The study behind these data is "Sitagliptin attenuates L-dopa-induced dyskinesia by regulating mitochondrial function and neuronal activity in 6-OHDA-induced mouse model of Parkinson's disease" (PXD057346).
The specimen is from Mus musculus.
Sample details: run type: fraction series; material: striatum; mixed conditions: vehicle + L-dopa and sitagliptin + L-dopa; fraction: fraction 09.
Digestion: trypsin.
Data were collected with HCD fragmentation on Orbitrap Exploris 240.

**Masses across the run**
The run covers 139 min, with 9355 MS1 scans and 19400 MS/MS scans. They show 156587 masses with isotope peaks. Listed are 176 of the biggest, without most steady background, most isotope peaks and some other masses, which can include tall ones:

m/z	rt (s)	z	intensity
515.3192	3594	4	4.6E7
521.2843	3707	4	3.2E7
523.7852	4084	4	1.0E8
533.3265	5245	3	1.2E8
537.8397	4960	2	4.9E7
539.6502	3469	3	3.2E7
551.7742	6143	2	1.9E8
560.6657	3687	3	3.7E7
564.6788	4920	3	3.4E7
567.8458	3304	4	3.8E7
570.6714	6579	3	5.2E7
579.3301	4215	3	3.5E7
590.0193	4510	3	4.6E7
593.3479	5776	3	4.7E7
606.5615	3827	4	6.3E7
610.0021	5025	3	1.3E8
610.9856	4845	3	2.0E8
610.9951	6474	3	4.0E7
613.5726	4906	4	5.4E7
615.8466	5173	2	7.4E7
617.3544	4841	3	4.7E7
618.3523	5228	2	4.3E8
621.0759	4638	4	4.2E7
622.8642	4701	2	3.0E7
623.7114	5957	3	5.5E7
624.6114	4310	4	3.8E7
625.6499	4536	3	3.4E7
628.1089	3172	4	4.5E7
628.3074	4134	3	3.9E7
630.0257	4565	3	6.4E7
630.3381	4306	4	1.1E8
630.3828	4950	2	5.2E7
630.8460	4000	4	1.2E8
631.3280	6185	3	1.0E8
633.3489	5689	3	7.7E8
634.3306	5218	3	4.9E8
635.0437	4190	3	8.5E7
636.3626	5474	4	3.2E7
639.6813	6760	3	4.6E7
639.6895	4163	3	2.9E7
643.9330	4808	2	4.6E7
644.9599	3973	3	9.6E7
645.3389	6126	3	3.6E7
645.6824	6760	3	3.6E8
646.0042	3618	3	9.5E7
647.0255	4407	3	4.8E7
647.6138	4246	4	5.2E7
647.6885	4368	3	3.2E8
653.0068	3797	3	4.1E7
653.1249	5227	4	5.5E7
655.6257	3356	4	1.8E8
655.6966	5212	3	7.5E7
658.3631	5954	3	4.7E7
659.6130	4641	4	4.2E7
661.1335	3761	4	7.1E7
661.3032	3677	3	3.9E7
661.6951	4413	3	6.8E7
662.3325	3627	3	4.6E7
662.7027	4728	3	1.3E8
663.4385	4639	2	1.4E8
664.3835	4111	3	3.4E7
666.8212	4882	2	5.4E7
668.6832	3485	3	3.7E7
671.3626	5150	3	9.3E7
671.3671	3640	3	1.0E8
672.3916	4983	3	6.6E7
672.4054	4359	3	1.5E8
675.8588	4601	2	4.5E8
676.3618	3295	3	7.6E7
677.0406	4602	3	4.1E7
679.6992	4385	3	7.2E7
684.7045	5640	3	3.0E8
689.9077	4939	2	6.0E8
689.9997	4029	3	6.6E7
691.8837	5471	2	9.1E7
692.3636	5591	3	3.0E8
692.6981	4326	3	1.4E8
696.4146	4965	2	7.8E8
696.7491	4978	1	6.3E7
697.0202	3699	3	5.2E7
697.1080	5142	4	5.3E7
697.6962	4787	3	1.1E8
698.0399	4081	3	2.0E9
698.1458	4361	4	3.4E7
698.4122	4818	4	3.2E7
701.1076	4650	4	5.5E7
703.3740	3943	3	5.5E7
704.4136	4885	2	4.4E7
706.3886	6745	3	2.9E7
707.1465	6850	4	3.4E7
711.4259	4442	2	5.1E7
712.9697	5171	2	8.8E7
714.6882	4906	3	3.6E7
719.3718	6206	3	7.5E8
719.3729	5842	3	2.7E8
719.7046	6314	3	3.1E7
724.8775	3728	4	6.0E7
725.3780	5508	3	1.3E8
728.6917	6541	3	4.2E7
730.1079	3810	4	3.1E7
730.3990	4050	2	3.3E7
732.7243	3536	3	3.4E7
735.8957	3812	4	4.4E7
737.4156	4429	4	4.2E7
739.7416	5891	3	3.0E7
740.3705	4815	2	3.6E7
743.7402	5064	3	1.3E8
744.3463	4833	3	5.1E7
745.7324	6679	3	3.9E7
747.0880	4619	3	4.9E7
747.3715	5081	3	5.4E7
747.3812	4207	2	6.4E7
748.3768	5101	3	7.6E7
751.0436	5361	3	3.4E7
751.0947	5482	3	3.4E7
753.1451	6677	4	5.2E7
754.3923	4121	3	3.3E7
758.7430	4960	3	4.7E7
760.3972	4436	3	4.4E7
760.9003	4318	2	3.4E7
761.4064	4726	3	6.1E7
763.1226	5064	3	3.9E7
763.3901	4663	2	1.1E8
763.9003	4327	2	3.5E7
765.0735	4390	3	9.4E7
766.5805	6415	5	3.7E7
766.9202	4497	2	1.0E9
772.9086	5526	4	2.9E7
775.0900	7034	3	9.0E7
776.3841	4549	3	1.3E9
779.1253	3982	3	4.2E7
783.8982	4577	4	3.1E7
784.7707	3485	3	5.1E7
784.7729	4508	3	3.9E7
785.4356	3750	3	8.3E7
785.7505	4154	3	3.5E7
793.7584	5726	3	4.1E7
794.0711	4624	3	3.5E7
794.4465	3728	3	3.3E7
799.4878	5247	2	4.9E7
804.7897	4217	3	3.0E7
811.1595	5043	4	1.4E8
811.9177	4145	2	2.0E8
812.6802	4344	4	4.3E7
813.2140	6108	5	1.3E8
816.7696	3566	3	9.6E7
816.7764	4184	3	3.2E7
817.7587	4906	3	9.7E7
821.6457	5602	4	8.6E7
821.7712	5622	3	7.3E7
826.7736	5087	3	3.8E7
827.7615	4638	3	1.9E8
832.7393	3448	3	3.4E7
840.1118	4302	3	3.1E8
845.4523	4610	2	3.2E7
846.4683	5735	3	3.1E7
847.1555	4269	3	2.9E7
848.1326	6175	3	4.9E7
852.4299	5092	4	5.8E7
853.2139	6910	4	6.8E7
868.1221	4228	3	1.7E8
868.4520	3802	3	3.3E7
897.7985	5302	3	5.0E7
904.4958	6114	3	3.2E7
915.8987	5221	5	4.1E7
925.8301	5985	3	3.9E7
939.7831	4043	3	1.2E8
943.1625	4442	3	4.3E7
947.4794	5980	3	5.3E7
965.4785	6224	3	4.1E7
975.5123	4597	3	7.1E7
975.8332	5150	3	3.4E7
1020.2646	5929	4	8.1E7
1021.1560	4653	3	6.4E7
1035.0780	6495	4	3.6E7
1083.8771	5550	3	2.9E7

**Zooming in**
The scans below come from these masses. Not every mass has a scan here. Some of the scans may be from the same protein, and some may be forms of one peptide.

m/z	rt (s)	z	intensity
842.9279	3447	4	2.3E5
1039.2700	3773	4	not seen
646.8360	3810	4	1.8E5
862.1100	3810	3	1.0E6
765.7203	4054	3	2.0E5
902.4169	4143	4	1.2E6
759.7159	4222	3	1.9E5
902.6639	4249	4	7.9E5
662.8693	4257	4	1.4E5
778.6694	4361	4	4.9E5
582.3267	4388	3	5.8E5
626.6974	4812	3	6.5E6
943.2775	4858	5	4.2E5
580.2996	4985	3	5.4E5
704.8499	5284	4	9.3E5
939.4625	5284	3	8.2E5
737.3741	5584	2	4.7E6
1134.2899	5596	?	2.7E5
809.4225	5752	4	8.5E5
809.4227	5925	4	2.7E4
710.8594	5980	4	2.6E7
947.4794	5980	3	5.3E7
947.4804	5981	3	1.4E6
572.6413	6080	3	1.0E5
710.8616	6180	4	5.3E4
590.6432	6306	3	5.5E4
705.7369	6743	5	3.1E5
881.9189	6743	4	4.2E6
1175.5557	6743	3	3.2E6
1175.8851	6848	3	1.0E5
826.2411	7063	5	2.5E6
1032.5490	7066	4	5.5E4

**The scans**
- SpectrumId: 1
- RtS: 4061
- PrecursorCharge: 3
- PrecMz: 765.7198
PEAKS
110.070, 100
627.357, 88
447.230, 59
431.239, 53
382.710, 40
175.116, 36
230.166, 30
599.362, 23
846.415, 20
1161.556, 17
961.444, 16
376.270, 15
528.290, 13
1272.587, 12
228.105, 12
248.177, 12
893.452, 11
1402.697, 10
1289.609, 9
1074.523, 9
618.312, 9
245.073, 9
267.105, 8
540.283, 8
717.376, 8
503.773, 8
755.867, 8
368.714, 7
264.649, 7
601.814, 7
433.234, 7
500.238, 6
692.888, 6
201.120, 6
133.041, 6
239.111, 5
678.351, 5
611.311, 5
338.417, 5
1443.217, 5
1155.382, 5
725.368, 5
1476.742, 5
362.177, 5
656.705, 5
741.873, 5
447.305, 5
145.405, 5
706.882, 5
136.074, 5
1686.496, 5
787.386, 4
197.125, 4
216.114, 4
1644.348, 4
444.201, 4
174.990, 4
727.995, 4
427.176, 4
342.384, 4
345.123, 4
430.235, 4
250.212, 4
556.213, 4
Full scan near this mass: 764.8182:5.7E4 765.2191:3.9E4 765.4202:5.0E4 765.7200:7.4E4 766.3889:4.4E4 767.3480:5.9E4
Assignment: [TMT6plex]-SNPVHEIQSLDEVTNLDR
Estimated confidence: 99%
Also possible: nothing close
Source protein: Endoplasmic reticulum resident protein 44 (Erp44, Q9D1Q6)
Marked peaks:
175.116,y1
618.312,y5
717.376,y6
846.415,y7
961.444,y8
1074.523,y9
1161.556,y10
1289.609,y11
1402.697,y12
431.239,b2
528.290,b3
627.357,b4
382.710,b5²⁺
893.452,b6
447.230,b6²⁺
503.773,b7²⁺
611.311,b9²⁺
725.368,b11²⁺
500.238,y4-NH3
1272.587,y11-NH3
599.362,a4
197.125,PV internal
201.120,SL internal
239.111,HE-CO internal
245.073,DE internal
267.105,HE internal
444.201,QSLD internal
110.070,Imm-H
230.166,cleaved tag

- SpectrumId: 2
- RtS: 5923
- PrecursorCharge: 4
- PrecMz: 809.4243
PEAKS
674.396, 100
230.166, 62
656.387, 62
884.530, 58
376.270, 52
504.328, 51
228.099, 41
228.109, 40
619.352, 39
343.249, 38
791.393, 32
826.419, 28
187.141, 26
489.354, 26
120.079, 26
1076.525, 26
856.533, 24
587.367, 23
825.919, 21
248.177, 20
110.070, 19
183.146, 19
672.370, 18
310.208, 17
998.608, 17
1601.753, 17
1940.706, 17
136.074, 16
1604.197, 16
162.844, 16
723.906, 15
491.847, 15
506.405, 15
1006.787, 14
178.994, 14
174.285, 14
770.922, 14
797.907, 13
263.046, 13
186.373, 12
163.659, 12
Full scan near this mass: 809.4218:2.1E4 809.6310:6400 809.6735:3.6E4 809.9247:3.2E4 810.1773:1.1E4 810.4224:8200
Assignment: [TMT6plex]-LPFSPIITLEEDGK[TMT6plex]C[Carbamidomethyl]PSTGDDQK[TMT6plex]
Estimated confidence: 90%
Also possible: nothing close
Source protein: NHS-like protein 2 (Nhsl2, B1AXH1)
Marked peaks:
376.270,y1
504.328,y2
619.352,y3
791.393,y5
1076.525,y8
825.919,y11²⁺
343.249,b1
587.367,b3
674.396,b4
884.530,b6
656.387,b4-H2O
856.533,a6
120.079,Imm-F
230.166,cleaved tag
826.419,y11²⁺+i

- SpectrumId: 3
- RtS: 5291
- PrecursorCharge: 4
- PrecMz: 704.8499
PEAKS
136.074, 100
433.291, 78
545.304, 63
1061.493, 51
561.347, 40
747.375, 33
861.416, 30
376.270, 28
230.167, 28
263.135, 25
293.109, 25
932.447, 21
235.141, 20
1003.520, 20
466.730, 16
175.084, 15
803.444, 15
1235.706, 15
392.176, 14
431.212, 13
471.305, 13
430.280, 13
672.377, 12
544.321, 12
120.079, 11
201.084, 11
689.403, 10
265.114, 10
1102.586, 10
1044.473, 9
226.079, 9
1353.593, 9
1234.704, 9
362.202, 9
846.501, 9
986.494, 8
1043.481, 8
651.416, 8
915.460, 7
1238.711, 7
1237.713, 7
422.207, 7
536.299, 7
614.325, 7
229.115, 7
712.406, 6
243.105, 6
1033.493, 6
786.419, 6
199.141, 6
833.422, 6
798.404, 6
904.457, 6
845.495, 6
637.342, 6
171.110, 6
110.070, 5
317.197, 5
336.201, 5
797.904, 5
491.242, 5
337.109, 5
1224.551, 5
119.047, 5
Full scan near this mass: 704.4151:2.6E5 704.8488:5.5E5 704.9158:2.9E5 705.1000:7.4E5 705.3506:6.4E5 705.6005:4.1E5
Assignment: [TMT6plex]-SLDW[Oxidation]NAEYEVYVVAENQQGK[TMT6plex]
Estimated confidence: 90%
Also possible: nothing close
Source protein: Neural cell adhesion molecule 1 (Ncam1, P13595)
Marked peaks:
376.270,y1
433.291,y2
561.347,y3
689.403,y4
803.444,y5
1003.520,y7
1102.586,y8
317.197,b1
430.280,b2
545.304,b3
747.375,b4
861.416,b5
932.447,b6
1061.493,b7
1224.551,b8
1353.593,b9
544.321,y3-NH3
672.377,y4-NH3
786.419,y5-NH3
915.460,y6-NH3
986.494,y7-NH3
1043.481,b7-H2O
1044.473,b7-NH3
833.422,a5
904.457,a6
1033.493,a7
171.110,VA internal
199.141,VV internal
201.084,AE internal
229.115,LD internal
235.141,VY-CO internal
243.105,NQ internal
263.135,VY internal
265.114,EY-CO internal
293.109,EY internal
362.202,VYV internal
392.176,YEV internal
491.242,EVYV internal
136.074,Imm-Y
230.167,cleaved tag

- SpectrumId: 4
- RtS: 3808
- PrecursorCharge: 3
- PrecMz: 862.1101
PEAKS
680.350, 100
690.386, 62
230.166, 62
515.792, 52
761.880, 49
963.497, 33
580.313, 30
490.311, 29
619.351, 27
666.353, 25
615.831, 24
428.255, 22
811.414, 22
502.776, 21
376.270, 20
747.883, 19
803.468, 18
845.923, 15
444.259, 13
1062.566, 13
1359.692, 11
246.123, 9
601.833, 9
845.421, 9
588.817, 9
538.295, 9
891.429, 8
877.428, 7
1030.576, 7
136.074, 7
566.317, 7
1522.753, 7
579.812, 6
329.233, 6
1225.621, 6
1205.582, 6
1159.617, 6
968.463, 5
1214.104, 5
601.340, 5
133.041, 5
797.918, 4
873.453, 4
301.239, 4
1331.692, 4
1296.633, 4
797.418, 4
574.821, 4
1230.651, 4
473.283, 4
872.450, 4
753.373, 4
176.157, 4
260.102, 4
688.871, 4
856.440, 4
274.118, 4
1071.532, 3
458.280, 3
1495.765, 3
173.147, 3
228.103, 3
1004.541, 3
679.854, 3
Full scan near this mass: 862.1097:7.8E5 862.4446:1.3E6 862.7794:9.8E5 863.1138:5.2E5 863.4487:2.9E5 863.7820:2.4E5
Assignment: [TMT6plex]-VDK[TMT6plex]NDEAEYVC[Carbamidomethyl]IAENK[TMT6plex]
Estimated confidence: 99%
Also possible: nothing close
Source protein: Neural cell adhesion molecule 1 (Ncam1, P13595)
Marked peaks:
376.270,y1
490.311,y2
619.351,y3
690.386,y4
803.468,y5
963.497,y6
1062.566,y7
1225.621,y8
329.233,b1
444.259,b2
458.280,b4²⁺
1030.576,b5
515.792,b5²⁺
1159.617,b6
580.313,b6²⁺
1230.651,b7
615.831,b7²⁺
1359.692,b8
680.350,b8²⁺
1522.753,b9
761.880,b9²⁺
811.414,b10²⁺
891.429,b11²⁺
473.283,y2-NH3
601.340,y3-H2O
753.373,b9-NH3²⁺
301.239,a1
1331.692,a8
856.440,p-NH3³⁺
246.123,C[Carbamidomethyl]I-CO internal
260.102,VC[Carbamidomethyl] internal
274.118,C[Carbamidomethyl]I internal
133.041,Imm-C(cam)
136.074,Imm-Y
230.166,cleaved tag

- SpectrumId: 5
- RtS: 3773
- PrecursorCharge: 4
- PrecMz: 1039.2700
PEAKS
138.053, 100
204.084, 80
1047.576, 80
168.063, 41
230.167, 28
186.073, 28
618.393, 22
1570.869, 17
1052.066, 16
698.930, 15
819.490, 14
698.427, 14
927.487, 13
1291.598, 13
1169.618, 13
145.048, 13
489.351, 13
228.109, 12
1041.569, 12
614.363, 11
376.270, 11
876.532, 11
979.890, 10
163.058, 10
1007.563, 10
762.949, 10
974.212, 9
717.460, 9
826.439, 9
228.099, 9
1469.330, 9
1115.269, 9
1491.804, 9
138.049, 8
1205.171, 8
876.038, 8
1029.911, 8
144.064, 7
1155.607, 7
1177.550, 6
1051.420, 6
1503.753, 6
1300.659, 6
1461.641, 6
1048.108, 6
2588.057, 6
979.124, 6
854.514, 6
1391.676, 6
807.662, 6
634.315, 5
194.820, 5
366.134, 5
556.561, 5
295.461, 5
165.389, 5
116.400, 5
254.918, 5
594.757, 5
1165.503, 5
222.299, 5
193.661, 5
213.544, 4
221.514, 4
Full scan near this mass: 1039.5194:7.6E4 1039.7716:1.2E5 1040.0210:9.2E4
Assignment: [TMT6plex]-SNVSVEENVILEK[TMT6plex]PSHVELK[TMT6plex] carrying about 1216 Da of N-glycan of unsettled composition
Estimated confidence: 90%
Also possible: nothing close
Source protein: Embigin (Emb, P21995)
Marked peaks:
376.270,y1
489.351,y2
618.393,y3
717.460,y4
854.514,y5
698.427,y8²⁺
762.949,y9²⁺
819.490,y10²⁺
876.038,y11²⁺
138.053,HexNAc fragment oxonium
144.064,HexNAc fragment oxonium
168.063,HexNAc-2H2O oxonium
186.073,HexNAc-H2O oxonium
204.084,HexNAc oxonium
366.134,HexHexNAc oxonium
979.890,Y0³⁺
1047.576,Y1³⁺
1115.269,Y2³⁺
1469.330,Y0²⁺
1570.869,Y1²⁺
230.167,cleaved tag
698.930,y8²⁺+i
876.532,y11²⁺+i

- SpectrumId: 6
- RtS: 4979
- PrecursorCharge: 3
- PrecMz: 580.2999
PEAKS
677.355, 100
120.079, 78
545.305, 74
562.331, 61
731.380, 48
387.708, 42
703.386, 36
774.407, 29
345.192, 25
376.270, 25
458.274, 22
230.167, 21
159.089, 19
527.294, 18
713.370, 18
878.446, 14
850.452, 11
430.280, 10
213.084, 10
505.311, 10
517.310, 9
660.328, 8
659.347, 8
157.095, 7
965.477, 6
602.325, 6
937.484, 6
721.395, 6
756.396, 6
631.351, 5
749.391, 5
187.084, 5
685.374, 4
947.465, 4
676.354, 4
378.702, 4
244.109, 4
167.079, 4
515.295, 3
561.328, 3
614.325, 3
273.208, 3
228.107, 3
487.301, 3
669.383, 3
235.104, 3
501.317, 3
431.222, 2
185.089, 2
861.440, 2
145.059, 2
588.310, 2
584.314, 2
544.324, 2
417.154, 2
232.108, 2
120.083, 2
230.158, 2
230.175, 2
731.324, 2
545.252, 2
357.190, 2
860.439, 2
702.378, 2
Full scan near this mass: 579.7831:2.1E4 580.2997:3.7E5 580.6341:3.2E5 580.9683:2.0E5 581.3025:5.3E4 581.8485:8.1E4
Assignment: [TMT6plex]-DISWFSPN[Deamidated]GEK[TMT6plex]
Estimated confidence: 99%
Also possible: nothing close
Source protein: Neural cell adhesion molecule 1 (Ncam1, P13595)
Marked peaks:
376.270,y1
505.311,y2
562.331,y3
677.355,y4
774.407,y5
387.708,y5²⁺
861.440,y6
431.222,y6²⁺
345.192,b1
458.274,b2
545.305,b3
731.380,b4
878.446,b5
965.477,b6
487.301,y2-H2O
544.324,y3-H2O
659.347,y4-H2O
660.328,y4-NH3
756.396,y5-H2O
378.702,y5-H2O²⁺
527.294,b3-H2O
713.370,b4-H2O
860.439,b5-H2O
947.465,b6-H2O
430.280,a2
517.310,a3
703.386,a4
850.452,a5
937.484,a6
157.095,SP-CO internal
167.079,SP-H2O internal
185.089,SP internal
213.084,PN[Deamidated] internal
235.104,FS internal
120.079,Imm-F
159.089,Imm-W
230.167,cleaved tag

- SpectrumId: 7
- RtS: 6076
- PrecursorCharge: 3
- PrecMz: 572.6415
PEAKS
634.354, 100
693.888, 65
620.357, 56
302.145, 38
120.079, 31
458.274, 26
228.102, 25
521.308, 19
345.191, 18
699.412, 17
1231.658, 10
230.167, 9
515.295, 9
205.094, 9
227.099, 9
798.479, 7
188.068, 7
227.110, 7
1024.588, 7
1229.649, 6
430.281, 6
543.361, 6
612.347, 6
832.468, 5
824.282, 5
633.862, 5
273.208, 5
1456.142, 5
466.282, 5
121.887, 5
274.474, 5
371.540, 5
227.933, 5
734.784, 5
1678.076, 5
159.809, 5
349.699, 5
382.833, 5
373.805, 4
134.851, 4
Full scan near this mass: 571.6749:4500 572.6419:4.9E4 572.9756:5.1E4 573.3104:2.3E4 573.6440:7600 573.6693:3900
Assignment: [TMT6plex]-DLLQVSRPEFPW
Estimated confidence: 99%
Also possible: nothing close
Source protein: Proenkephalin-A (Penk, P22005)
Marked peaks:
205.094,y1
302.145,y2
345.191,b1
458.274,b2
699.412,b4
798.479,b5
521.308,b7²⁺
634.354,b9²⁺
1024.588,b7-NH3
430.281,a2
543.361,a3
227.099,PE internal
120.079,Imm-F
230.167,cleaved tag

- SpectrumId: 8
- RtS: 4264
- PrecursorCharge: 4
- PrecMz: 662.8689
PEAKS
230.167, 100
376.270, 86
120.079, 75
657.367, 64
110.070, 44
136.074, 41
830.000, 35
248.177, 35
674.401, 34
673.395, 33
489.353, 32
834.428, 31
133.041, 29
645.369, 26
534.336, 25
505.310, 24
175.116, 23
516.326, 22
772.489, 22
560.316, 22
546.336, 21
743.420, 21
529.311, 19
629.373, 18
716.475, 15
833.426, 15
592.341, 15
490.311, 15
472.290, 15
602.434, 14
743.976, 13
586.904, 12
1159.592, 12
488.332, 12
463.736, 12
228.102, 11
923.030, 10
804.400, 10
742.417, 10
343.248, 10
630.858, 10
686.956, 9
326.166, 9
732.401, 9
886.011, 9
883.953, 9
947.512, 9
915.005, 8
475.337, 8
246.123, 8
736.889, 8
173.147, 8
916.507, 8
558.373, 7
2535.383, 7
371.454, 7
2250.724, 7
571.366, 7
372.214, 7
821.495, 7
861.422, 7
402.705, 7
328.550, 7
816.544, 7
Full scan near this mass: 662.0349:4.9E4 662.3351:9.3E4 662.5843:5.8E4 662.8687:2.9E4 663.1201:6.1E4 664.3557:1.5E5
Assignment: [TMT6plex]-LEGQM[Oxidation]GEDGNSIK[TMT6plex]VNLIK[TMT6plex]
Estimated confidence: 99%
Also possible: nothing close
Source protein: Neural cell adhesion molecule 1 (Ncam1, P13595)
Marked peaks:
376.270,y1
489.353,y2
602.434,y3
716.475,y4
586.904,y6²⁺
686.956,y8²⁺
743.976,y9²⁺
772.489,y10²⁺
830.000,y11²⁺
923.030,y13²⁺
343.248,b1
472.290,b2
529.311,b3
657.367,b4
804.400,b5
861.422,b6
821.495,y11-NH3²⁺
886.011,y12-NH3²⁺
629.373,a4
833.426,a6
558.373,SIK[TMT6plex] internal
571.366,K[TMT6plex]VN internal
230.167,cleaved tag

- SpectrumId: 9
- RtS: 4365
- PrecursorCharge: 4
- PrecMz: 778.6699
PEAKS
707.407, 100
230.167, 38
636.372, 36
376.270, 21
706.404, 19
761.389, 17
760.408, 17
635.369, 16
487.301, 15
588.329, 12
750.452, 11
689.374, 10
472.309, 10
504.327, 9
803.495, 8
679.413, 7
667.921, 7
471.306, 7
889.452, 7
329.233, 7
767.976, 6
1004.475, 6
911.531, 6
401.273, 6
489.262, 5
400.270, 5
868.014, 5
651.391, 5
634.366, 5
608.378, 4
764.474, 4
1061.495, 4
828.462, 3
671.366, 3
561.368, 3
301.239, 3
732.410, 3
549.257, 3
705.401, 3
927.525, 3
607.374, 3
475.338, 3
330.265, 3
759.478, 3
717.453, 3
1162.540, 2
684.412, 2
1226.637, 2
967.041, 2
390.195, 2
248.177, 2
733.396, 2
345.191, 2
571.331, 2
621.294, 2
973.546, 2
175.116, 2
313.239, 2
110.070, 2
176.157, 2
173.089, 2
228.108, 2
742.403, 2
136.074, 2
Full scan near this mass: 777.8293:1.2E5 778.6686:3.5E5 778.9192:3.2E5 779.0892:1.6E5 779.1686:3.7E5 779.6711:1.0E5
Assignment: [TMT6plex]-C[Carbamidomethyl]VVTAEDGTQSEATVNVK[TMT6plex]IFQK[TMT6plex]
Estimated confidence: 99%
Also possible: nothing close
Source protein: Neural cell adhesion molecule 1 (Ncam1, P13595)
Marked peaks:
376.270,y1
504.327,y2
651.391,y3
764.474,y4
561.368,y5²⁺
667.921,y7²⁺
717.453,y8²⁺
767.976,y9²⁺
803.495,y10²⁺
868.014,y11²⁺
911.531,y12²⁺
390.195,b1
489.262,b2
588.329,b3
689.374,b4
760.408,b5
889.452,b6
1004.475,b7
1061.495,b8
1162.540,b9
487.301,y2-NH3
634.366,y3-NH3
967.041,y13-NH3²⁺
671.366,b4-H2O
742.403,b5-H2O
230.167,cleaved tag

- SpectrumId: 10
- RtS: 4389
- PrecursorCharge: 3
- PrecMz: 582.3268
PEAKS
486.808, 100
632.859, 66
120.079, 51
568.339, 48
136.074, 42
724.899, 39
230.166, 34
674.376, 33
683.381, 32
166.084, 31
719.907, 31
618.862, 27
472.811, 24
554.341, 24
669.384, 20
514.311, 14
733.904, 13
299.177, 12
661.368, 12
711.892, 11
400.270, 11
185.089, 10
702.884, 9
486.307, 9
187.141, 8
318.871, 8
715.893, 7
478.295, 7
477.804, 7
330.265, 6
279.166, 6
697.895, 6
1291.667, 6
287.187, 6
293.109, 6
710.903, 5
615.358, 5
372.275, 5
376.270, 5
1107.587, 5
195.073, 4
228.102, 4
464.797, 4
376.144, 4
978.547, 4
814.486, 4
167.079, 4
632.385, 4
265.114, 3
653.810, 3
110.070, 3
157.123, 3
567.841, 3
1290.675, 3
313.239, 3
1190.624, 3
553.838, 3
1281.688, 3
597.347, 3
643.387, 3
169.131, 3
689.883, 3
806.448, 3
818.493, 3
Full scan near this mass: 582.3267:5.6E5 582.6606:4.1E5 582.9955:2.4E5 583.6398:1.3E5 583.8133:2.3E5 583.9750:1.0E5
Assignment: [TMT6plex]-GINTK[TMT6plex]YETTIF
Estimated confidence: 99%
Also possible: nothing close
Source protein: Ankyrin repeat and sterile alpha motif domain-containing protein 1B (Anks1b, Q8BIZ1)
Marked peaks:
166.084,y1
279.166,y2
287.187,b1
400.270,b2
514.311,b3
615.358,b4
486.808,b5²⁺
568.339,b6²⁺
632.859,b7²⁺
683.381,b8²⁺
733.904,b9²⁺
597.347,b4-H2O
477.804,b5-H2O²⁺
478.295,b5-NH3²⁺
674.376,b8-H2O²⁺
724.899,b9-H2O²⁺
372.275,a2
265.114,YE-CO internal
293.109,YE internal
120.079,Imm-F
136.074,Imm-Y
230.166,cleaved tag

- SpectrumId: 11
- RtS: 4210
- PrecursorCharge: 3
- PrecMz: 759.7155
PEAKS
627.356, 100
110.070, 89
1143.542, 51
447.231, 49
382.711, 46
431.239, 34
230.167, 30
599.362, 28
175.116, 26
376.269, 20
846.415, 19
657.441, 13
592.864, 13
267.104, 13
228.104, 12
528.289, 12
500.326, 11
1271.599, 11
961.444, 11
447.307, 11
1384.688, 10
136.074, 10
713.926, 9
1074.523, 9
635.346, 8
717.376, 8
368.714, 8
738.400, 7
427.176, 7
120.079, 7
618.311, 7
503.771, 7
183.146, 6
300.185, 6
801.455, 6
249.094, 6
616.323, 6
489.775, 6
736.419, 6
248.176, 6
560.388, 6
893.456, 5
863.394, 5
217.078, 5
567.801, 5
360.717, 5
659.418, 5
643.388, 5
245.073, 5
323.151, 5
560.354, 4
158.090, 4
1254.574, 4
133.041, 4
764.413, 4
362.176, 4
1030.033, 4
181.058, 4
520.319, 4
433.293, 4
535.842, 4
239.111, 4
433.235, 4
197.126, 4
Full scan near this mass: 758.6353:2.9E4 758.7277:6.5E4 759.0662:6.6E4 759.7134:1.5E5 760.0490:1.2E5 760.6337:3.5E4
Against scan 1, the neutral mass is about 18.01 Da lighter. Recurring here: scan 1's b6²⁺, b7²⁺, y1, y5, y6, y7, y8 and y9. Moved by the same mass: that scan's y10 to 1143.542, y11 to 1271.599, y12 to 1384.688.
Assignment: [TMT6plex]-SNPVHEIQS[Dehydrated]LDEVTNLDR
Estimated confidence: 90%
Also possible: nothing close
Source protein: Endoplasmic reticulum resident protein 44 (Erp44, Q9D1Q6)
Marked peaks:
175.116,y1
618.311,y5
717.376,y6
846.415,y7
961.444,y8
1074.523,y9
1143.542,y10
1271.599,y11
1384.688,y12
431.239,b2
528.289,b3
627.356,b4
764.413,b5
382.711,b5²⁺
893.456,b6
447.231,b6²⁺
503.771,b7²⁺
567.801,b8²⁺
158.090,y1-NH3
1254.574,y11-NH3
599.362,a4
736.419,a5
197.126,PV internal
217.078,DE-CO internal
239.111,HE-CO internal
245.073,DE internal
249.094,HE-H2O internal
267.104,HE internal
427.176,S[Dehydrated]LDE internal
110.070,Imm-H
230.167,cleaved tag

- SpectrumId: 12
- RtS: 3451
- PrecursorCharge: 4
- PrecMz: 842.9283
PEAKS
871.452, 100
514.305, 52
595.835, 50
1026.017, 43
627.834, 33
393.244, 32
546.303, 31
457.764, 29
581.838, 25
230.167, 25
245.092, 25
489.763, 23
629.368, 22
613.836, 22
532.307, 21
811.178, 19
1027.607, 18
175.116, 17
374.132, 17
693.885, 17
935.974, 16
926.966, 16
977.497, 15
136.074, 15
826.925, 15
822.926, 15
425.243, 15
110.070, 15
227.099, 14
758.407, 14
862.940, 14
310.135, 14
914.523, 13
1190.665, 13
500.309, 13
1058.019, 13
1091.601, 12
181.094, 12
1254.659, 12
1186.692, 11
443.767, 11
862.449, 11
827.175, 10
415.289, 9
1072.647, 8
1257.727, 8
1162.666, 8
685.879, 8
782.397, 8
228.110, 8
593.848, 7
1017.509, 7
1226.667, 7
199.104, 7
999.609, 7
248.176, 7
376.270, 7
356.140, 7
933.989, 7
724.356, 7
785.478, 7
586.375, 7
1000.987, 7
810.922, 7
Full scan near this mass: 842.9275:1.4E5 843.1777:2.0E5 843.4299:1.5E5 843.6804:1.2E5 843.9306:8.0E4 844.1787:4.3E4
Assignment: [TMT6plex]-K[TMT6plex]M[Oxidation]DELYPM[Oxidation]EPEEEANGGEILAK[TMT6plex]R
Estimated confidence: 99%
Also possible: nothing close
Source protein: Proenkephalin-A (Penk, P22005)
Marked peaks:
175.116,y1
415.289,y5²⁺
1072.647,y8
1186.692,y9
593.848,y9²⁺
1257.727,y10
629.368,y10²⁺
693.885,y11²⁺
758.407,y12²⁺
822.926,y13²⁺
871.452,y14²⁺
935.974,y15²⁺
1058.019,y17²⁺
425.243,b3²⁺
489.763,b4²⁺
1091.601,b5
546.303,b5²⁺
1254.659,b6
627.834,b6²⁺
586.375,y3-NH3
862.449,y14-H2O²⁺
862.940,y14-NH3²⁺
926.966,y15-H2O²⁺
1000.987,y16-NH3²⁺
1026.017,y17-CH4SO²⁺
785.478,b3-CH4SO
914.523,b4-CH4SO
1027.607,b5-CH4SO
1190.665,b6-CH4SO
1226.667,a6
826.925,p-CH4SO⁴⁺
356.140,EPE internal
374.132,PM[Oxidation]E internal
136.074,Imm-Y
230.167,cleaved tag
827.175,p-CH4SO⁴⁺+i

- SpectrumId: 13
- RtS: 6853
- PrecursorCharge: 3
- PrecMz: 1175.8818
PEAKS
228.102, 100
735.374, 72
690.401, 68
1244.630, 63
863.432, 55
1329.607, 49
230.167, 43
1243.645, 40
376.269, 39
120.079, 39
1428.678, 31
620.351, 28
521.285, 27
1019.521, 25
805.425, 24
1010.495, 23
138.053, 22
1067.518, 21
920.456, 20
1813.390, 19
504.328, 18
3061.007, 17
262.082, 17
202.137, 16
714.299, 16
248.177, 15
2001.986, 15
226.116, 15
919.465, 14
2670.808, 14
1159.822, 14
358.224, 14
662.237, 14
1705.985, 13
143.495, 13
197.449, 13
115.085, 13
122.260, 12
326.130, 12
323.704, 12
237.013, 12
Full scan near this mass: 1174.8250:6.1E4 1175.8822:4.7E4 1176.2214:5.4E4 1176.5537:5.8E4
Assignment: [TMT6plex]-QYVDQFGFDVVTC[Carbamidomethyl]C[Carbamidomethyl]GYLPQVN[Deamidated]DWQK[TMT6plex]
Estimated confidence: 95%
Also possible: nothing close
Source protein: Ketosamine-3-kinase (Fn3krp, Q8K274)
Marked peaks:
376.269,y1
504.328,y2
690.401,y3
805.425,y4
920.456,y5
1019.521,y6
1244.630,y8
358.224,b1
521.285,b2
620.351,b3
735.374,b4
863.432,b5
1010.495,b6
1067.518,b7
1329.607,b9
1428.678,b10
226.116,PQ internal
262.082,TC[Carbamidomethyl] internal
120.079,Imm-F
230.167,cleaved tag

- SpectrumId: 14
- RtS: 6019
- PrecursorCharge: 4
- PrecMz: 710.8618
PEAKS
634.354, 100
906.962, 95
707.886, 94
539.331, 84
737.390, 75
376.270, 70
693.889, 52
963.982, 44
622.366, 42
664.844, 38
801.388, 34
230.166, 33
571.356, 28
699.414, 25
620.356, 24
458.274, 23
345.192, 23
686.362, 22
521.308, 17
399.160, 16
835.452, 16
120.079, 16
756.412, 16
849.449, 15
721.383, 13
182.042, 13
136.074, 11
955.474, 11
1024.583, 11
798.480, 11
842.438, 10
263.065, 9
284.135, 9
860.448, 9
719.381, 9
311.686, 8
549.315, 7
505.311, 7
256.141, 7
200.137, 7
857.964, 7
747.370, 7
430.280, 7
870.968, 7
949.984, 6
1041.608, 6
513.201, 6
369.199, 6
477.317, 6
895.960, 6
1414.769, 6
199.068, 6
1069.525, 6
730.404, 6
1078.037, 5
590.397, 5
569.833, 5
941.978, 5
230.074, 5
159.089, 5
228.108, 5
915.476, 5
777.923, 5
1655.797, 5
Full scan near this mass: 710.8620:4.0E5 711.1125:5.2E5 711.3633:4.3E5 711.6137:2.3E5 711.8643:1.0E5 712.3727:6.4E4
Relative to scan 7, the neutral mass is about 1124.52 Da heavier. Recurring here: that scan's b1, b2, b4, b5, b7²⁺ and b9²⁺.
Assignment: [TMT6plex]-DLLQVSRPEFPWDNIDM[Oxidation]YK[TMT6plex]
Estimated confidence: 99%
Also possible: nothing close
Source protein: Proenkephalin-A (Penk, P22005)
Marked peaks:
376.270,y1
539.331,y2
686.362,y3
801.388,y4
345.192,b1
458.274,b2
571.356,b3
699.414,b4
798.480,b5
1041.608,b7
521.308,b7²⁺
569.833,b8²⁺
634.354,b9²⁺
1414.769,b10
707.886,b10²⁺
756.412,b11²⁺
849.449,b12²⁺
906.962,b13²⁺
963.982,b14²⁺
1078.037,b16²⁺
622.366,y3-CH4SO
737.390,y4-CH4SO
1024.583,b7-NH3
955.474,b14-NH3²⁺
1069.525,b16-NH3²⁺
430.280,a2
230.074,DN internal
256.141,PW-CO internal
263.065,DM[Oxidation] internal
284.135,PW internal
399.160,PWD internal
513.201,PWDN internal
120.079,Imm-F
136.074,Imm-Y
159.089,Imm-W
230.166,cleaved tag

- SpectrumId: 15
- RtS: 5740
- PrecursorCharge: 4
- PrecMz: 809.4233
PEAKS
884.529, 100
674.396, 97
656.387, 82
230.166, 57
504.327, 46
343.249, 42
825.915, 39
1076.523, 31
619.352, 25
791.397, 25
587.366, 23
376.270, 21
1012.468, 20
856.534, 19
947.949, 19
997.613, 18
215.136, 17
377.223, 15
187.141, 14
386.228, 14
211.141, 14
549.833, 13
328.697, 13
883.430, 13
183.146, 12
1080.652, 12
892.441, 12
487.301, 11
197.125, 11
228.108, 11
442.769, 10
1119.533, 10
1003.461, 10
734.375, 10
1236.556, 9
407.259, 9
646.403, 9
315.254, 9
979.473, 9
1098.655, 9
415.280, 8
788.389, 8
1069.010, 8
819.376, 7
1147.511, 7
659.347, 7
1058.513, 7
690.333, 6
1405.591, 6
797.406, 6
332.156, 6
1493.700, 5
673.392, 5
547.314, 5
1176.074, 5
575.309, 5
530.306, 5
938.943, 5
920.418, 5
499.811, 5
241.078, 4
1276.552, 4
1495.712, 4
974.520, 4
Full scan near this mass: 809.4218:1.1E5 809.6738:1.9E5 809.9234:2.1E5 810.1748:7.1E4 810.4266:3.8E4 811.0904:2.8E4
Same precursor as scan 2, but 3 min earlier. Shared peaks include that scan's b4, b6, y1, y2, y3, y5, y8 and y11²⁺.
Assignment: [TMT6plex]-LPFSPIITLEEDGK[TMT6plex]C[Carbamidomethyl]PSTGDDQK[TMT6plex]
Estimated confidence: 99%
Also possible: nothing close
Source protein: NHS-like protein 2 (Nhsl2, B1AXH1)
Marked peaks:
376.270,y1
504.327,y2
619.352,y3
734.375,y4
791.397,y5
892.441,y6
979.473,y7
1076.523,y8
1236.556,y9
797.406,y10²⁺
825.915,y11²⁺
883.430,y12²⁺
947.949,y13²⁺
1012.468,y14²⁺
1069.010,y15²⁺
1119.533,y16²⁺
1176.074,y17²⁺
343.249,b1
587.366,b3
674.396,b4
884.529,b6
997.613,b7
1098.655,b8
487.301,y2-NH3
1058.513,y8-H2O
938.943,y13-H2O²⁺
1003.461,y14-H2O²⁺
656.387,b4-H2O
1080.652,b8-H2O
315.254,a1
646.403,a4
856.534,a6
183.146,PI-CO internal
187.141,IT-CO internal
197.125,IT-H2O internal
211.141,PI internal
215.136,IT internal
332.156,PFS internal
415.280,GK[TMT6plex] internal
530.306,DGK[TMT6plex] internal
575.309,GK[TMT6plex]C[Carbamidomethyl] internal
659.347,EDGK[TMT6plex] internal
690.333,DGK[TMT6plex]C[Carbamidomethyl] internal
230.166,cleaved tag

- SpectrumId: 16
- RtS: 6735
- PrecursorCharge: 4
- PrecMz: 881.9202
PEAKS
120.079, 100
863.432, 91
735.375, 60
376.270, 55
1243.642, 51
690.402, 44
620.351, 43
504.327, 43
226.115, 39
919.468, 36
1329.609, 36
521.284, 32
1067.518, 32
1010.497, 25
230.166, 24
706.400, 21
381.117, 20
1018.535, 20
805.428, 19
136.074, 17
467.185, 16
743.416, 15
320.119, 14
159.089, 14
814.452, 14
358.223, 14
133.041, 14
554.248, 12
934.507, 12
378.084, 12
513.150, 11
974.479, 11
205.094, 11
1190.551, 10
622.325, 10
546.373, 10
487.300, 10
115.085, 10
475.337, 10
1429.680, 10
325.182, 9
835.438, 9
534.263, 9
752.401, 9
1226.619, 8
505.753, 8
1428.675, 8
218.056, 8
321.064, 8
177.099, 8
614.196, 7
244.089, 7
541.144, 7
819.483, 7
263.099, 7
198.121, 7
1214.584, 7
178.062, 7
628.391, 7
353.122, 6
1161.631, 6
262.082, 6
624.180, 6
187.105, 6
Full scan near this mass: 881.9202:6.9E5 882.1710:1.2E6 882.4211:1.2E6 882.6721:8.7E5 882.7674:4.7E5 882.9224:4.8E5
Against scan 13, this peptide measures about 0.97 Da lighter. Recurring here: scan 13's b6, b7, b9, b10, y1, y2, y3 and y4. Moved by the same mass: scan 13's y5 to 919.468, y6 to 1018.535, y8 to 1243.642.
Assignment: [TMT6plex]-QYVDQFGFDVVTC[Carbamidomethyl]C[Carbamidomethyl]GYLPQVNDWQK[TMT6plex]
Estimated confidence: 99%
Also possible: nothing close
Source protein: Ketosamine-3-kinase (Fn3krp, Q8K274)
Marked peaks:
376.270,y1
504.327,y2
690.402,y3
805.428,y4
919.468,y5
1018.535,y6
1243.642,y8
622.325,y8²⁺
358.223,b1
521.284,b2
620.351,b3
735.375,b4
863.432,b5
1010.497,b6
1067.518,b7
1214.584,b8
1329.609,b9
1428.675,b10
487.300,y2-NH3
1226.619,y8-NH3
835.438,a5
177.099,FG-CO internal
198.121,PQ-CO internal
205.094,FG internal
218.056,C[Carbamidomethyl]G internal
226.115,PQ internal
244.089,DQ internal
262.082,TC[Carbamidomethyl] internal
263.099,FD internal
320.119,GFD internal
321.064,C[Carbamidomethyl]C[Carbamidomethyl] internal
325.182,PQV internal
378.084,C[Carbamidomethyl]C[Carbamidomethyl]G internal
381.117,C[Carbamidomethyl]GY internal
467.185,FGFD internal
541.144,C[Carbamidomethyl]C[Carbamidomethyl]GY internal
554.248,PQVND internal
120.079,Imm-F
133.041,Imm-C(cam)
136.074,Imm-Y
159.089,Imm-W
230.166,cleaved tag
1429.680,b10+i

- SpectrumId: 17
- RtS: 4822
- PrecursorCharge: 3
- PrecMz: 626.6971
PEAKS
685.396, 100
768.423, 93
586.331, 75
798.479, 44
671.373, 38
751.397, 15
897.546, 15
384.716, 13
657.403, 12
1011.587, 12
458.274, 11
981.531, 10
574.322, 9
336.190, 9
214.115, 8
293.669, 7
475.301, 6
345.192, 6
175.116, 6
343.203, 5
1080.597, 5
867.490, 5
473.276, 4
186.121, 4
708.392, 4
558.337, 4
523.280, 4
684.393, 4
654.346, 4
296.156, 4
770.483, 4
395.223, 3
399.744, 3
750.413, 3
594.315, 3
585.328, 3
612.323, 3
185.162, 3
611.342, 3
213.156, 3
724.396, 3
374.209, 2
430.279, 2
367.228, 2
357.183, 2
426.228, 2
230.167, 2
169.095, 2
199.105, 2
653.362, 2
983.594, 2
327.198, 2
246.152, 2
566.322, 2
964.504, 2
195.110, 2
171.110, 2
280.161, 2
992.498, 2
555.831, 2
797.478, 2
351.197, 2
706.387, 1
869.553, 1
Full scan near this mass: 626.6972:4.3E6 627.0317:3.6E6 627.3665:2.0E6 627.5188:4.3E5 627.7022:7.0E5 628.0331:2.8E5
Assignment: [TMT6plex]-DIQVIVNVPPTVQAR
Estimated confidence: 99%
Also possible: nothing close
Source protein: Neural cell adhesion molecule 1 (Ncam1, P13595)
Marked peaks:
175.116,y1
246.152,y2
374.209,y3
473.276,y4
574.322,y5
671.373,y6
336.190,y6²⁺
768.423,y7
384.716,y7²⁺
867.490,y8
981.531,y9
1080.597,y10
345.192,b1
458.274,b2
586.331,b3
685.396,b4
798.479,b5
897.546,b6
1011.587,b7
357.183,y3-NH3
653.362,y6-H2O
654.346,y6-NH3
750.413,y7-H2O
751.397,y7-NH3
964.504,y9-NH3
430.279,a2
558.337,a3
657.403,a4
770.483,a5
869.553,a6
983.594,a7
171.110,PT-CO internal
185.162,VI-CO internal
186.121,VN-CO internal
195.110,PP internal
199.105,PT internal
213.156,VI internal
214.115,VN internal
296.156,PPT internal
327.198,IVN internal
395.223,VPPT internal
426.228,PTVQ internal
523.280,PPTVQ internal
594.315,PPTVQA internal
230.167,cleaved tag

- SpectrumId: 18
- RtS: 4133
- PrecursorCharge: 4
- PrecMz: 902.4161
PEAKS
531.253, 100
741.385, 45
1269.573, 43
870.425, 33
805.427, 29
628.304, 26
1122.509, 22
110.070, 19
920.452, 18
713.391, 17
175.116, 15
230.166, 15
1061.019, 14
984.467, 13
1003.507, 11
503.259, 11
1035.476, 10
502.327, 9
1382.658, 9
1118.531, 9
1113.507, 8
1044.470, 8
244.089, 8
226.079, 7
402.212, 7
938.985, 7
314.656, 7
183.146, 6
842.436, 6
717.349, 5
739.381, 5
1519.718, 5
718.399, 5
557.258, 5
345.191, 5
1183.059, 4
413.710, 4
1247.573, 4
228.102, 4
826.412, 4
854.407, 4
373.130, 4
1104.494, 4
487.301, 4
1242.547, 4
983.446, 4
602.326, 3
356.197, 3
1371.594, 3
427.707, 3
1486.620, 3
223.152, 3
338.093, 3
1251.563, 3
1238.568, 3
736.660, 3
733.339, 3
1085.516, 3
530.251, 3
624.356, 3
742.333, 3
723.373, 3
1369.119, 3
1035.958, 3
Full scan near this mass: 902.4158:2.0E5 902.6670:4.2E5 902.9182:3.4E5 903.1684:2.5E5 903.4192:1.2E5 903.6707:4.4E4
Assignment: [TMT6plex]-DGEPIENEEEDDEK[TMT6plex]HIFSDDSSELTIR
Estimated confidence: 99%
Also possible: nothing close
Source protein: Neural cell adhesion molecule 1 (Ncam1, P13595)
Marked peaks:
175.116,y1
502.327,y4
718.399,y6
805.427,y7
920.452,y8
1035.476,y9
1122.509,y10
1269.573,y11
1382.658,y12
1519.718,y13
938.985,y14²⁺
1003.507,y15²⁺
1061.019,y16²⁺
1118.531,y17²⁺
1183.059,y18²⁺
1247.573,y19²⁺
1369.119,y21²⁺
345.191,b1
402.212,b2
531.253,b3
628.304,b4
741.385,b5
870.425,b6
984.467,b7
1113.507,b8
1242.547,b9
1371.594,b10
1486.620,b11
1044.470,b14²⁺
742.333,b15³⁺
1251.563,y11-H2O
1238.568,y19-H2O²⁺
723.373,b5-H2O
1035.958,b14-NH3²⁺
1104.494,b15-NH3²⁺
503.259,a3
713.391,a5
842.436,a6
1085.516,a8
226.079,EN-H2O internal
244.089,EN internal
373.130,ENE internal
487.301,EK[TMT6plex] internal
602.326,DEK[TMT6plex] internal
624.356,EK[TMT6plex]H internal
717.349,DDEK[TMT6plex] internal
739.381,DEK[TMT6plex]H internal
110.070,Imm-H
230.166,cleaved tag

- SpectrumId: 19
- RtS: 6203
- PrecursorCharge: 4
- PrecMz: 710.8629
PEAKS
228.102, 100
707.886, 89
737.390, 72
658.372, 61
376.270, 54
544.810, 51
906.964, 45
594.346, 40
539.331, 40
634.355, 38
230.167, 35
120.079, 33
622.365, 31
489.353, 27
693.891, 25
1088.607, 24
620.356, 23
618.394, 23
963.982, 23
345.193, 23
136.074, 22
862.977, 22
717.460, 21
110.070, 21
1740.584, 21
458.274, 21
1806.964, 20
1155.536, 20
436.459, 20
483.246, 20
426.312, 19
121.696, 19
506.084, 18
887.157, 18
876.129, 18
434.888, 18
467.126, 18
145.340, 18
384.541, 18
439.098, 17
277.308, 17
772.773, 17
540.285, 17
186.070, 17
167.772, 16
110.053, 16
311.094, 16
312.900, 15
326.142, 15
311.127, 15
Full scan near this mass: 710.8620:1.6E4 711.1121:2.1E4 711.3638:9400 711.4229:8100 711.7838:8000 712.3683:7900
Same precursor as scan 14, but 3 min later. Shared peaks include scan 14's b1, b2, b9²⁺, b10²⁺, b13²⁺, b14²⁺, y1 and y2.
Assignment: [TMT6plex]-DLLQVSRPEFPWDNIDM[Oxidation]YK[TMT6plex]
Estimated confidence: 90%
Also possible: nothing close
Source protein: Proenkephalin-A (Penk, P22005)
Marked peaks:
376.270,y1
539.331,y2
345.193,b1
458.274,b2
634.355,b9²⁺
707.886,b10²⁺
906.964,b13²⁺
963.982,b14²⁺
622.365,y3-CH4SO
737.390,y4-CH4SO
120.079,Imm-F
136.074,Imm-Y
230.167,cleaved tag

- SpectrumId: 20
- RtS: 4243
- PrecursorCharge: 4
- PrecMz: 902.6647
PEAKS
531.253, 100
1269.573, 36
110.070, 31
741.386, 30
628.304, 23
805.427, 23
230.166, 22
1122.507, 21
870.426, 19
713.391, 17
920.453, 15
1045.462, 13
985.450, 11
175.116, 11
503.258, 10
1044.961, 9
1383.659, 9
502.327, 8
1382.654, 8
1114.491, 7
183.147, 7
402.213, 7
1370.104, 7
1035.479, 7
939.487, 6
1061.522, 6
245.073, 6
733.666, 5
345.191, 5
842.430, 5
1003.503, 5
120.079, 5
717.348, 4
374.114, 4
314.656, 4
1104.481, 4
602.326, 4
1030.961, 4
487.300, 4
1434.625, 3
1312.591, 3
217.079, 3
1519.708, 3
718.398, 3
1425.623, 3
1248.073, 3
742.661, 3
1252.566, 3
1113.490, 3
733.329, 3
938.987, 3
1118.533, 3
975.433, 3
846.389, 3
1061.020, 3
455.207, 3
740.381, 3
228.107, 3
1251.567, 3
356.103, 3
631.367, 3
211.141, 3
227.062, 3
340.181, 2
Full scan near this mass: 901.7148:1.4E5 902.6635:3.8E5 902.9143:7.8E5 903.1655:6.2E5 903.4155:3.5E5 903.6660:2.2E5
Relative to scan 18, this peptide measures about 0.99 Da heavier. The peaks in common include that scan's y10, y11, y12, y13, y14²⁺, y15²⁺, y16²⁺ and y17²⁺. Moved by the same mass, divided by the ion's charge: that scan's b7 to 985.450, b8 to 1114.491, b14²⁺ to 1044.961, b15³⁺ to 742.661.
Assignment: [TMT6plex]-DGEPIEN[Deamidated]EEEDDEK[TMT6plex]HIFSDDSSELTIR
Estimated confidence: 99%
Also possible: nothing close
Source protein: Neural cell adhesion molecule 1 (Ncam1, P13595)
Marked peaks:
175.116,y1
502.327,y4
631.367,y5
718.398,y6
805.427,y7
920.453,y8
1035.479,y9
1122.507,y10
1269.573,y11
1382.654,y12
1519.708,y13
938.987,y14²⁺
1003.503,y15²⁺
1061.020,y16²⁺
1118.533,y17²⁺
345.191,b1
402.213,b2
531.253,b3
628.304,b4
741.386,b5
870.426,b6
985.450,b7
1114.491,b8
1044.961,b14²⁺
1113.490,b15²⁺
742.661,b15³⁺
1251.567,y11-H2O
1425.623,y22-NH3²⁺
1104.481,b15-H2O²⁺
503.258,a3
713.391,a5
842.430,a6
183.147,PI-CO internal
211.141,PI internal
217.079,SE internal
227.062,EN[Deamidated]-H2O internal
245.073,EN[Deamidated] internal
340.181,EPI internal
356.103,EN[Deamidated]E-H2O internal
374.114,EN[Deamidated]E internal
455.207,PIEN[Deamidated] internal
487.300,EK[TMT6plex] internal
602.326,DEK[TMT6plex] internal
717.348,DDEK[TMT6plex] internal
110.070,Imm-H
120.079,Imm-F
230.166,cleaved tag
1045.462,b14²⁺+i
1061.522,y16²⁺+i
1252.566,y11-H2O+i
1383.659,y12+i

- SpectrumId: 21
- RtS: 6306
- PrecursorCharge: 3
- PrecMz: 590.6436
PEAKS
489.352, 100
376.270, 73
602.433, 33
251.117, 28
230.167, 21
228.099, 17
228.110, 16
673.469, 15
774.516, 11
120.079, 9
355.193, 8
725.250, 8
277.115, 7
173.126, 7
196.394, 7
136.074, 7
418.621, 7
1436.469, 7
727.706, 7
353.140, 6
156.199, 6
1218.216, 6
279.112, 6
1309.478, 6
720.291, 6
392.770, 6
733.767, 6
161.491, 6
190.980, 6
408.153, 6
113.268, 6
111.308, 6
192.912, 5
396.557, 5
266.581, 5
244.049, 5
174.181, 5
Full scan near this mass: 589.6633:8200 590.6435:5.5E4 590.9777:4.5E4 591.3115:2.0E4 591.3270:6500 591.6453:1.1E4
Assignment: MFEGEMASLTAILK[TMT6plex]
Estimated confidence: 99%
Also possible: nothing close
Source protein: Ketosamine-3-kinase (Fn3krp, Q8K274)
Marked peaks:
376.270,y1
489.352,y2
602.433,y3
673.469,y4
774.516,y5
279.112,b2
408.153,b3
725.250,b6
251.117,a2
277.115,FE internal
120.079,Imm-F
230.167,cleaved tag

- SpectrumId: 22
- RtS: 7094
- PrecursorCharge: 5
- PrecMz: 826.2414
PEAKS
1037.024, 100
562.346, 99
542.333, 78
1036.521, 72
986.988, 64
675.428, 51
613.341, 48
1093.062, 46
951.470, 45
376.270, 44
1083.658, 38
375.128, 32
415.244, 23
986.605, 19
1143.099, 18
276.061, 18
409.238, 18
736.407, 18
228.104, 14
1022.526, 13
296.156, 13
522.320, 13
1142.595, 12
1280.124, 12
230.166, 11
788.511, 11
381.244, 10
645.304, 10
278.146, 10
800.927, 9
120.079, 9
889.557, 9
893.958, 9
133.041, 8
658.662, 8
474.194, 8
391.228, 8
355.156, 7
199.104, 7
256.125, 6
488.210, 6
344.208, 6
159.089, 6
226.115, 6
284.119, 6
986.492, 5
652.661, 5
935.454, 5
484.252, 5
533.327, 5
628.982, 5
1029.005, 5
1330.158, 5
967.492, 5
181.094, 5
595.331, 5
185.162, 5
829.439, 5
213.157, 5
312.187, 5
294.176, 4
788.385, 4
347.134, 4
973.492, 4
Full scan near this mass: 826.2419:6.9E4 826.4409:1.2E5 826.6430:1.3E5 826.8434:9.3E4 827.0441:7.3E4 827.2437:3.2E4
Assignment: [TMT6plex]-NAPTPQEFK[TMT6plex]EGEDAVIVC[Carbamidomethyl]DVVSSLPPTIIWK[TMT6plex]
Estimated confidence: 99%
Also possible: nothing close
Source protein: Neural cell adhesion molecule 1 (Ncam1, P13595)
Marked peaks:
376.270,y1
562.346,y2
675.428,y3
788.511,y4
889.557,y5
986.605,y6
1083.658,y7
542.333,y7²⁺
344.208,b1
415.244,b2
613.341,b4
967.492,b7
736.407,b9²⁺
800.927,b10²⁺
829.439,b11²⁺
893.958,b12²⁺
951.470,b13²⁺
986.988,b14²⁺
1036.521,b15²⁺
1093.062,b16²⁺
1142.595,b17²⁺
1280.124,b19²⁺
533.327,y7-H2O²⁺
595.331,b4-H2O
181.094,PT-H2O internal
185.162,VI-CO internal
199.104,PT internal
213.157,VI internal
226.115,PQ internal
276.061,C[Carbamidomethyl]D internal
278.146,PTP-H2O internal
294.176,PTI-H2O internal
296.156,PTP internal
312.187,PTI internal
355.156,PQE internal
375.128,VC[Carbamidomethyl]D internal
409.238,LPPT internal
474.194,VC[Carbamidomethyl]DV internal
488.210,IVC[Carbamidomethyl]D internal
522.320,PPTII internal
120.079,Imm-F
133.041,Imm-C(cam)
159.089,Imm-W
230.166,cleaved tag
1037.024,b15²⁺+i
1143.099,b17²⁺+i

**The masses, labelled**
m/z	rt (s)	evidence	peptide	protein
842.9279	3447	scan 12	[TMT6plex]-K[TMT6plex]M[Oxidation]DELYPM[Oxidation]EPEEEANGGEILAK[TMT6plex]R	Penk
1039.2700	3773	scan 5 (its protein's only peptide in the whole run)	[TMT6plex]-SNVSVEENVILEK[TMT6plex]PSHVELK[TMT6plex] with an N-glycan of about 1216 Da, composition not settled	Emb (rests on one peptide)
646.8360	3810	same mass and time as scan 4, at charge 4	[TMT6plex]-VDK[TMT6plex]NDEAEYVC[Carbamidomethyl]IAENK[TMT6plex]	Ncam1
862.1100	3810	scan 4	[TMT6plex]-VDK[TMT6plex]NDEAEYVC[Carbamidomethyl]IAENK[TMT6plex]	Ncam1
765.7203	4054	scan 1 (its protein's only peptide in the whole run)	[TMT6plex]-SNPVHEIQSLDEVTNLDR	Erp44 (rests on one peptide)
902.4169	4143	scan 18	[TMT6plex]-DGEPIENEEEDDEK[TMT6plex]HIFSDDSSELTIR	Ncam1
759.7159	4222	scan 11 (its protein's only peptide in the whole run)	[TMT6plex]-SNPVHEIQS[Dehydrated]LDEVTNLDR	Erp44 (rests on one peptide)
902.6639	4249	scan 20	[TMT6plex]-DGEPIEN[Deamidated]EEEDDEK[TMT6plex]HIFSDDSSELTIR	Ncam1
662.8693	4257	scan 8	[TMT6plex]-LEGQM[Oxidation]GEDGNSIK[TMT6plex]VNLIK[TMT6plex]	Ncam1
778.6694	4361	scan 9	[TMT6plex]-C[Carbamidomethyl]VVTAEDGTQSEATVNVK[TMT6plex]IFQK[TMT6plex]	Ncam1
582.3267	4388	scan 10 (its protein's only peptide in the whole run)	[TMT6plex]-GINTK[TMT6plex]YETTIF	Anks1b (rests on one peptide)
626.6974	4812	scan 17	[TMT6plex]-DIQVIVNVPPTVQAR	Ncam1
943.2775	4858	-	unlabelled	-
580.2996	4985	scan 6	[TMT6plex]-DISWFSPN[Deamidated]GEK[TMT6plex]	Ncam1
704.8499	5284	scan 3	[TMT6plex]-SLDW[Oxidation]NAEYEVYVVAENQQGK[TMT6plex]	Ncam1
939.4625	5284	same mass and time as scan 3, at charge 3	[TMT6plex]-SLDW[Oxidation]NAEYEVYVVAENQQGK[TMT6plex]	Ncam1
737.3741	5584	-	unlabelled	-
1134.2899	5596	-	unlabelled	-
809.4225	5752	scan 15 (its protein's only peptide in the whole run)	[TMT6plex]-LPFSPIITLEEDGK[TMT6plex]C[Carbamidomethyl]PSTGDDQK[TMT6plex]	Nhsl2 (rests on one peptide)
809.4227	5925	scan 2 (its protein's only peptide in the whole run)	[TMT6plex]-LPFSPIITLEEDGK[TMT6plex]C[Carbamidomethyl]PSTGDDQK[TMT6plex]	Nhsl2 (rests on one peptide)
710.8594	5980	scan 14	[TMT6plex]-DLLQVSRPEFPWDNIDM[Oxidation]YK[TMT6plex]	Penk
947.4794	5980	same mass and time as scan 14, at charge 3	[TMT6plex]-DLLQVSRPEFPWDNIDM[Oxidation]YK[TMT6plex]	Penk
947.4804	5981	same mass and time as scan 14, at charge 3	[TMT6plex]-DLLQVSRPEFPWDNIDM[Oxidation]YK[TMT6plex]	Penk
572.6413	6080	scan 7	[TMT6plex]-DLLQVSRPEFPW	Penk
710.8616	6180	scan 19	[TMT6plex]-DLLQVSRPEFPWDNIDM[Oxidation]YK[TMT6plex]	Penk
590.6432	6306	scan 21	MFEGEMASLTAILK[TMT6plex]	Fn3krp
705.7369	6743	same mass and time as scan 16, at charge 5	[TMT6plex]-QYVDQFGFDVVTC[Carbamidomethyl]C[Carbamidomethyl]GYLPQVNDWQK[TMT6plex]	Fn3krp
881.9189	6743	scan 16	[TMT6plex]-QYVDQFGFDVVTC[Carbamidomethyl]C[Carbamidomethyl]GYLPQVNDWQK[TMT6plex]	Fn3krp
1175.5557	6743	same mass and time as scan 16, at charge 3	[TMT6plex]-QYVDQFGFDVVTC[Carbamidomethyl]C[Carbamidomethyl]GYLPQVNDWQK[TMT6plex]	Fn3krp
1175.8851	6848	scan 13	[TMT6plex]-QYVDQFGFDVVTC[Carbamidomethyl]C[Carbamidomethyl]GYLPQVN[Deamidated]DWQK[TMT6plex]	Fn3krp
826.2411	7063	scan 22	[TMT6plex]-NAPTPQEFK[TMT6plex]EGEDAVIVC[Carbamidomethyl]DVVSSLPPTIIWK[TMT6plex]	Ncam1
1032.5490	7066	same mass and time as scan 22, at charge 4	[TMT6plex]-NAPTPQEFK[TMT6plex]EGEDAVIVC[Carbamidomethyl]DVVSSLPPTIIWK[TMT6plex]	Ncam1

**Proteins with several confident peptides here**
- Scans 3, 4, 6, 8, 9, 17, 18, 20 and 22: 8 peptides of Neural cell adhesion molecule 1 (Ncam1, P13595). These scans cover residues 51-61, 96-117, 122-152, 203-217, 250-276, 278-293, 607-624 and 663-682 of its 1115 residues.
- Scans 7, 12, 14 and 19: 3 peptides of Proenkephalin-A (Penk, P22005). These scans cover residues 67-85 and 113-135 of its 268 residues.
- Scans 13, 16 and 21: 2 peptides of Ketosamine-3-kinase (Fn3krp, Q8K274). These scans cover residues 51-64 and 138-162 of its 309 residues.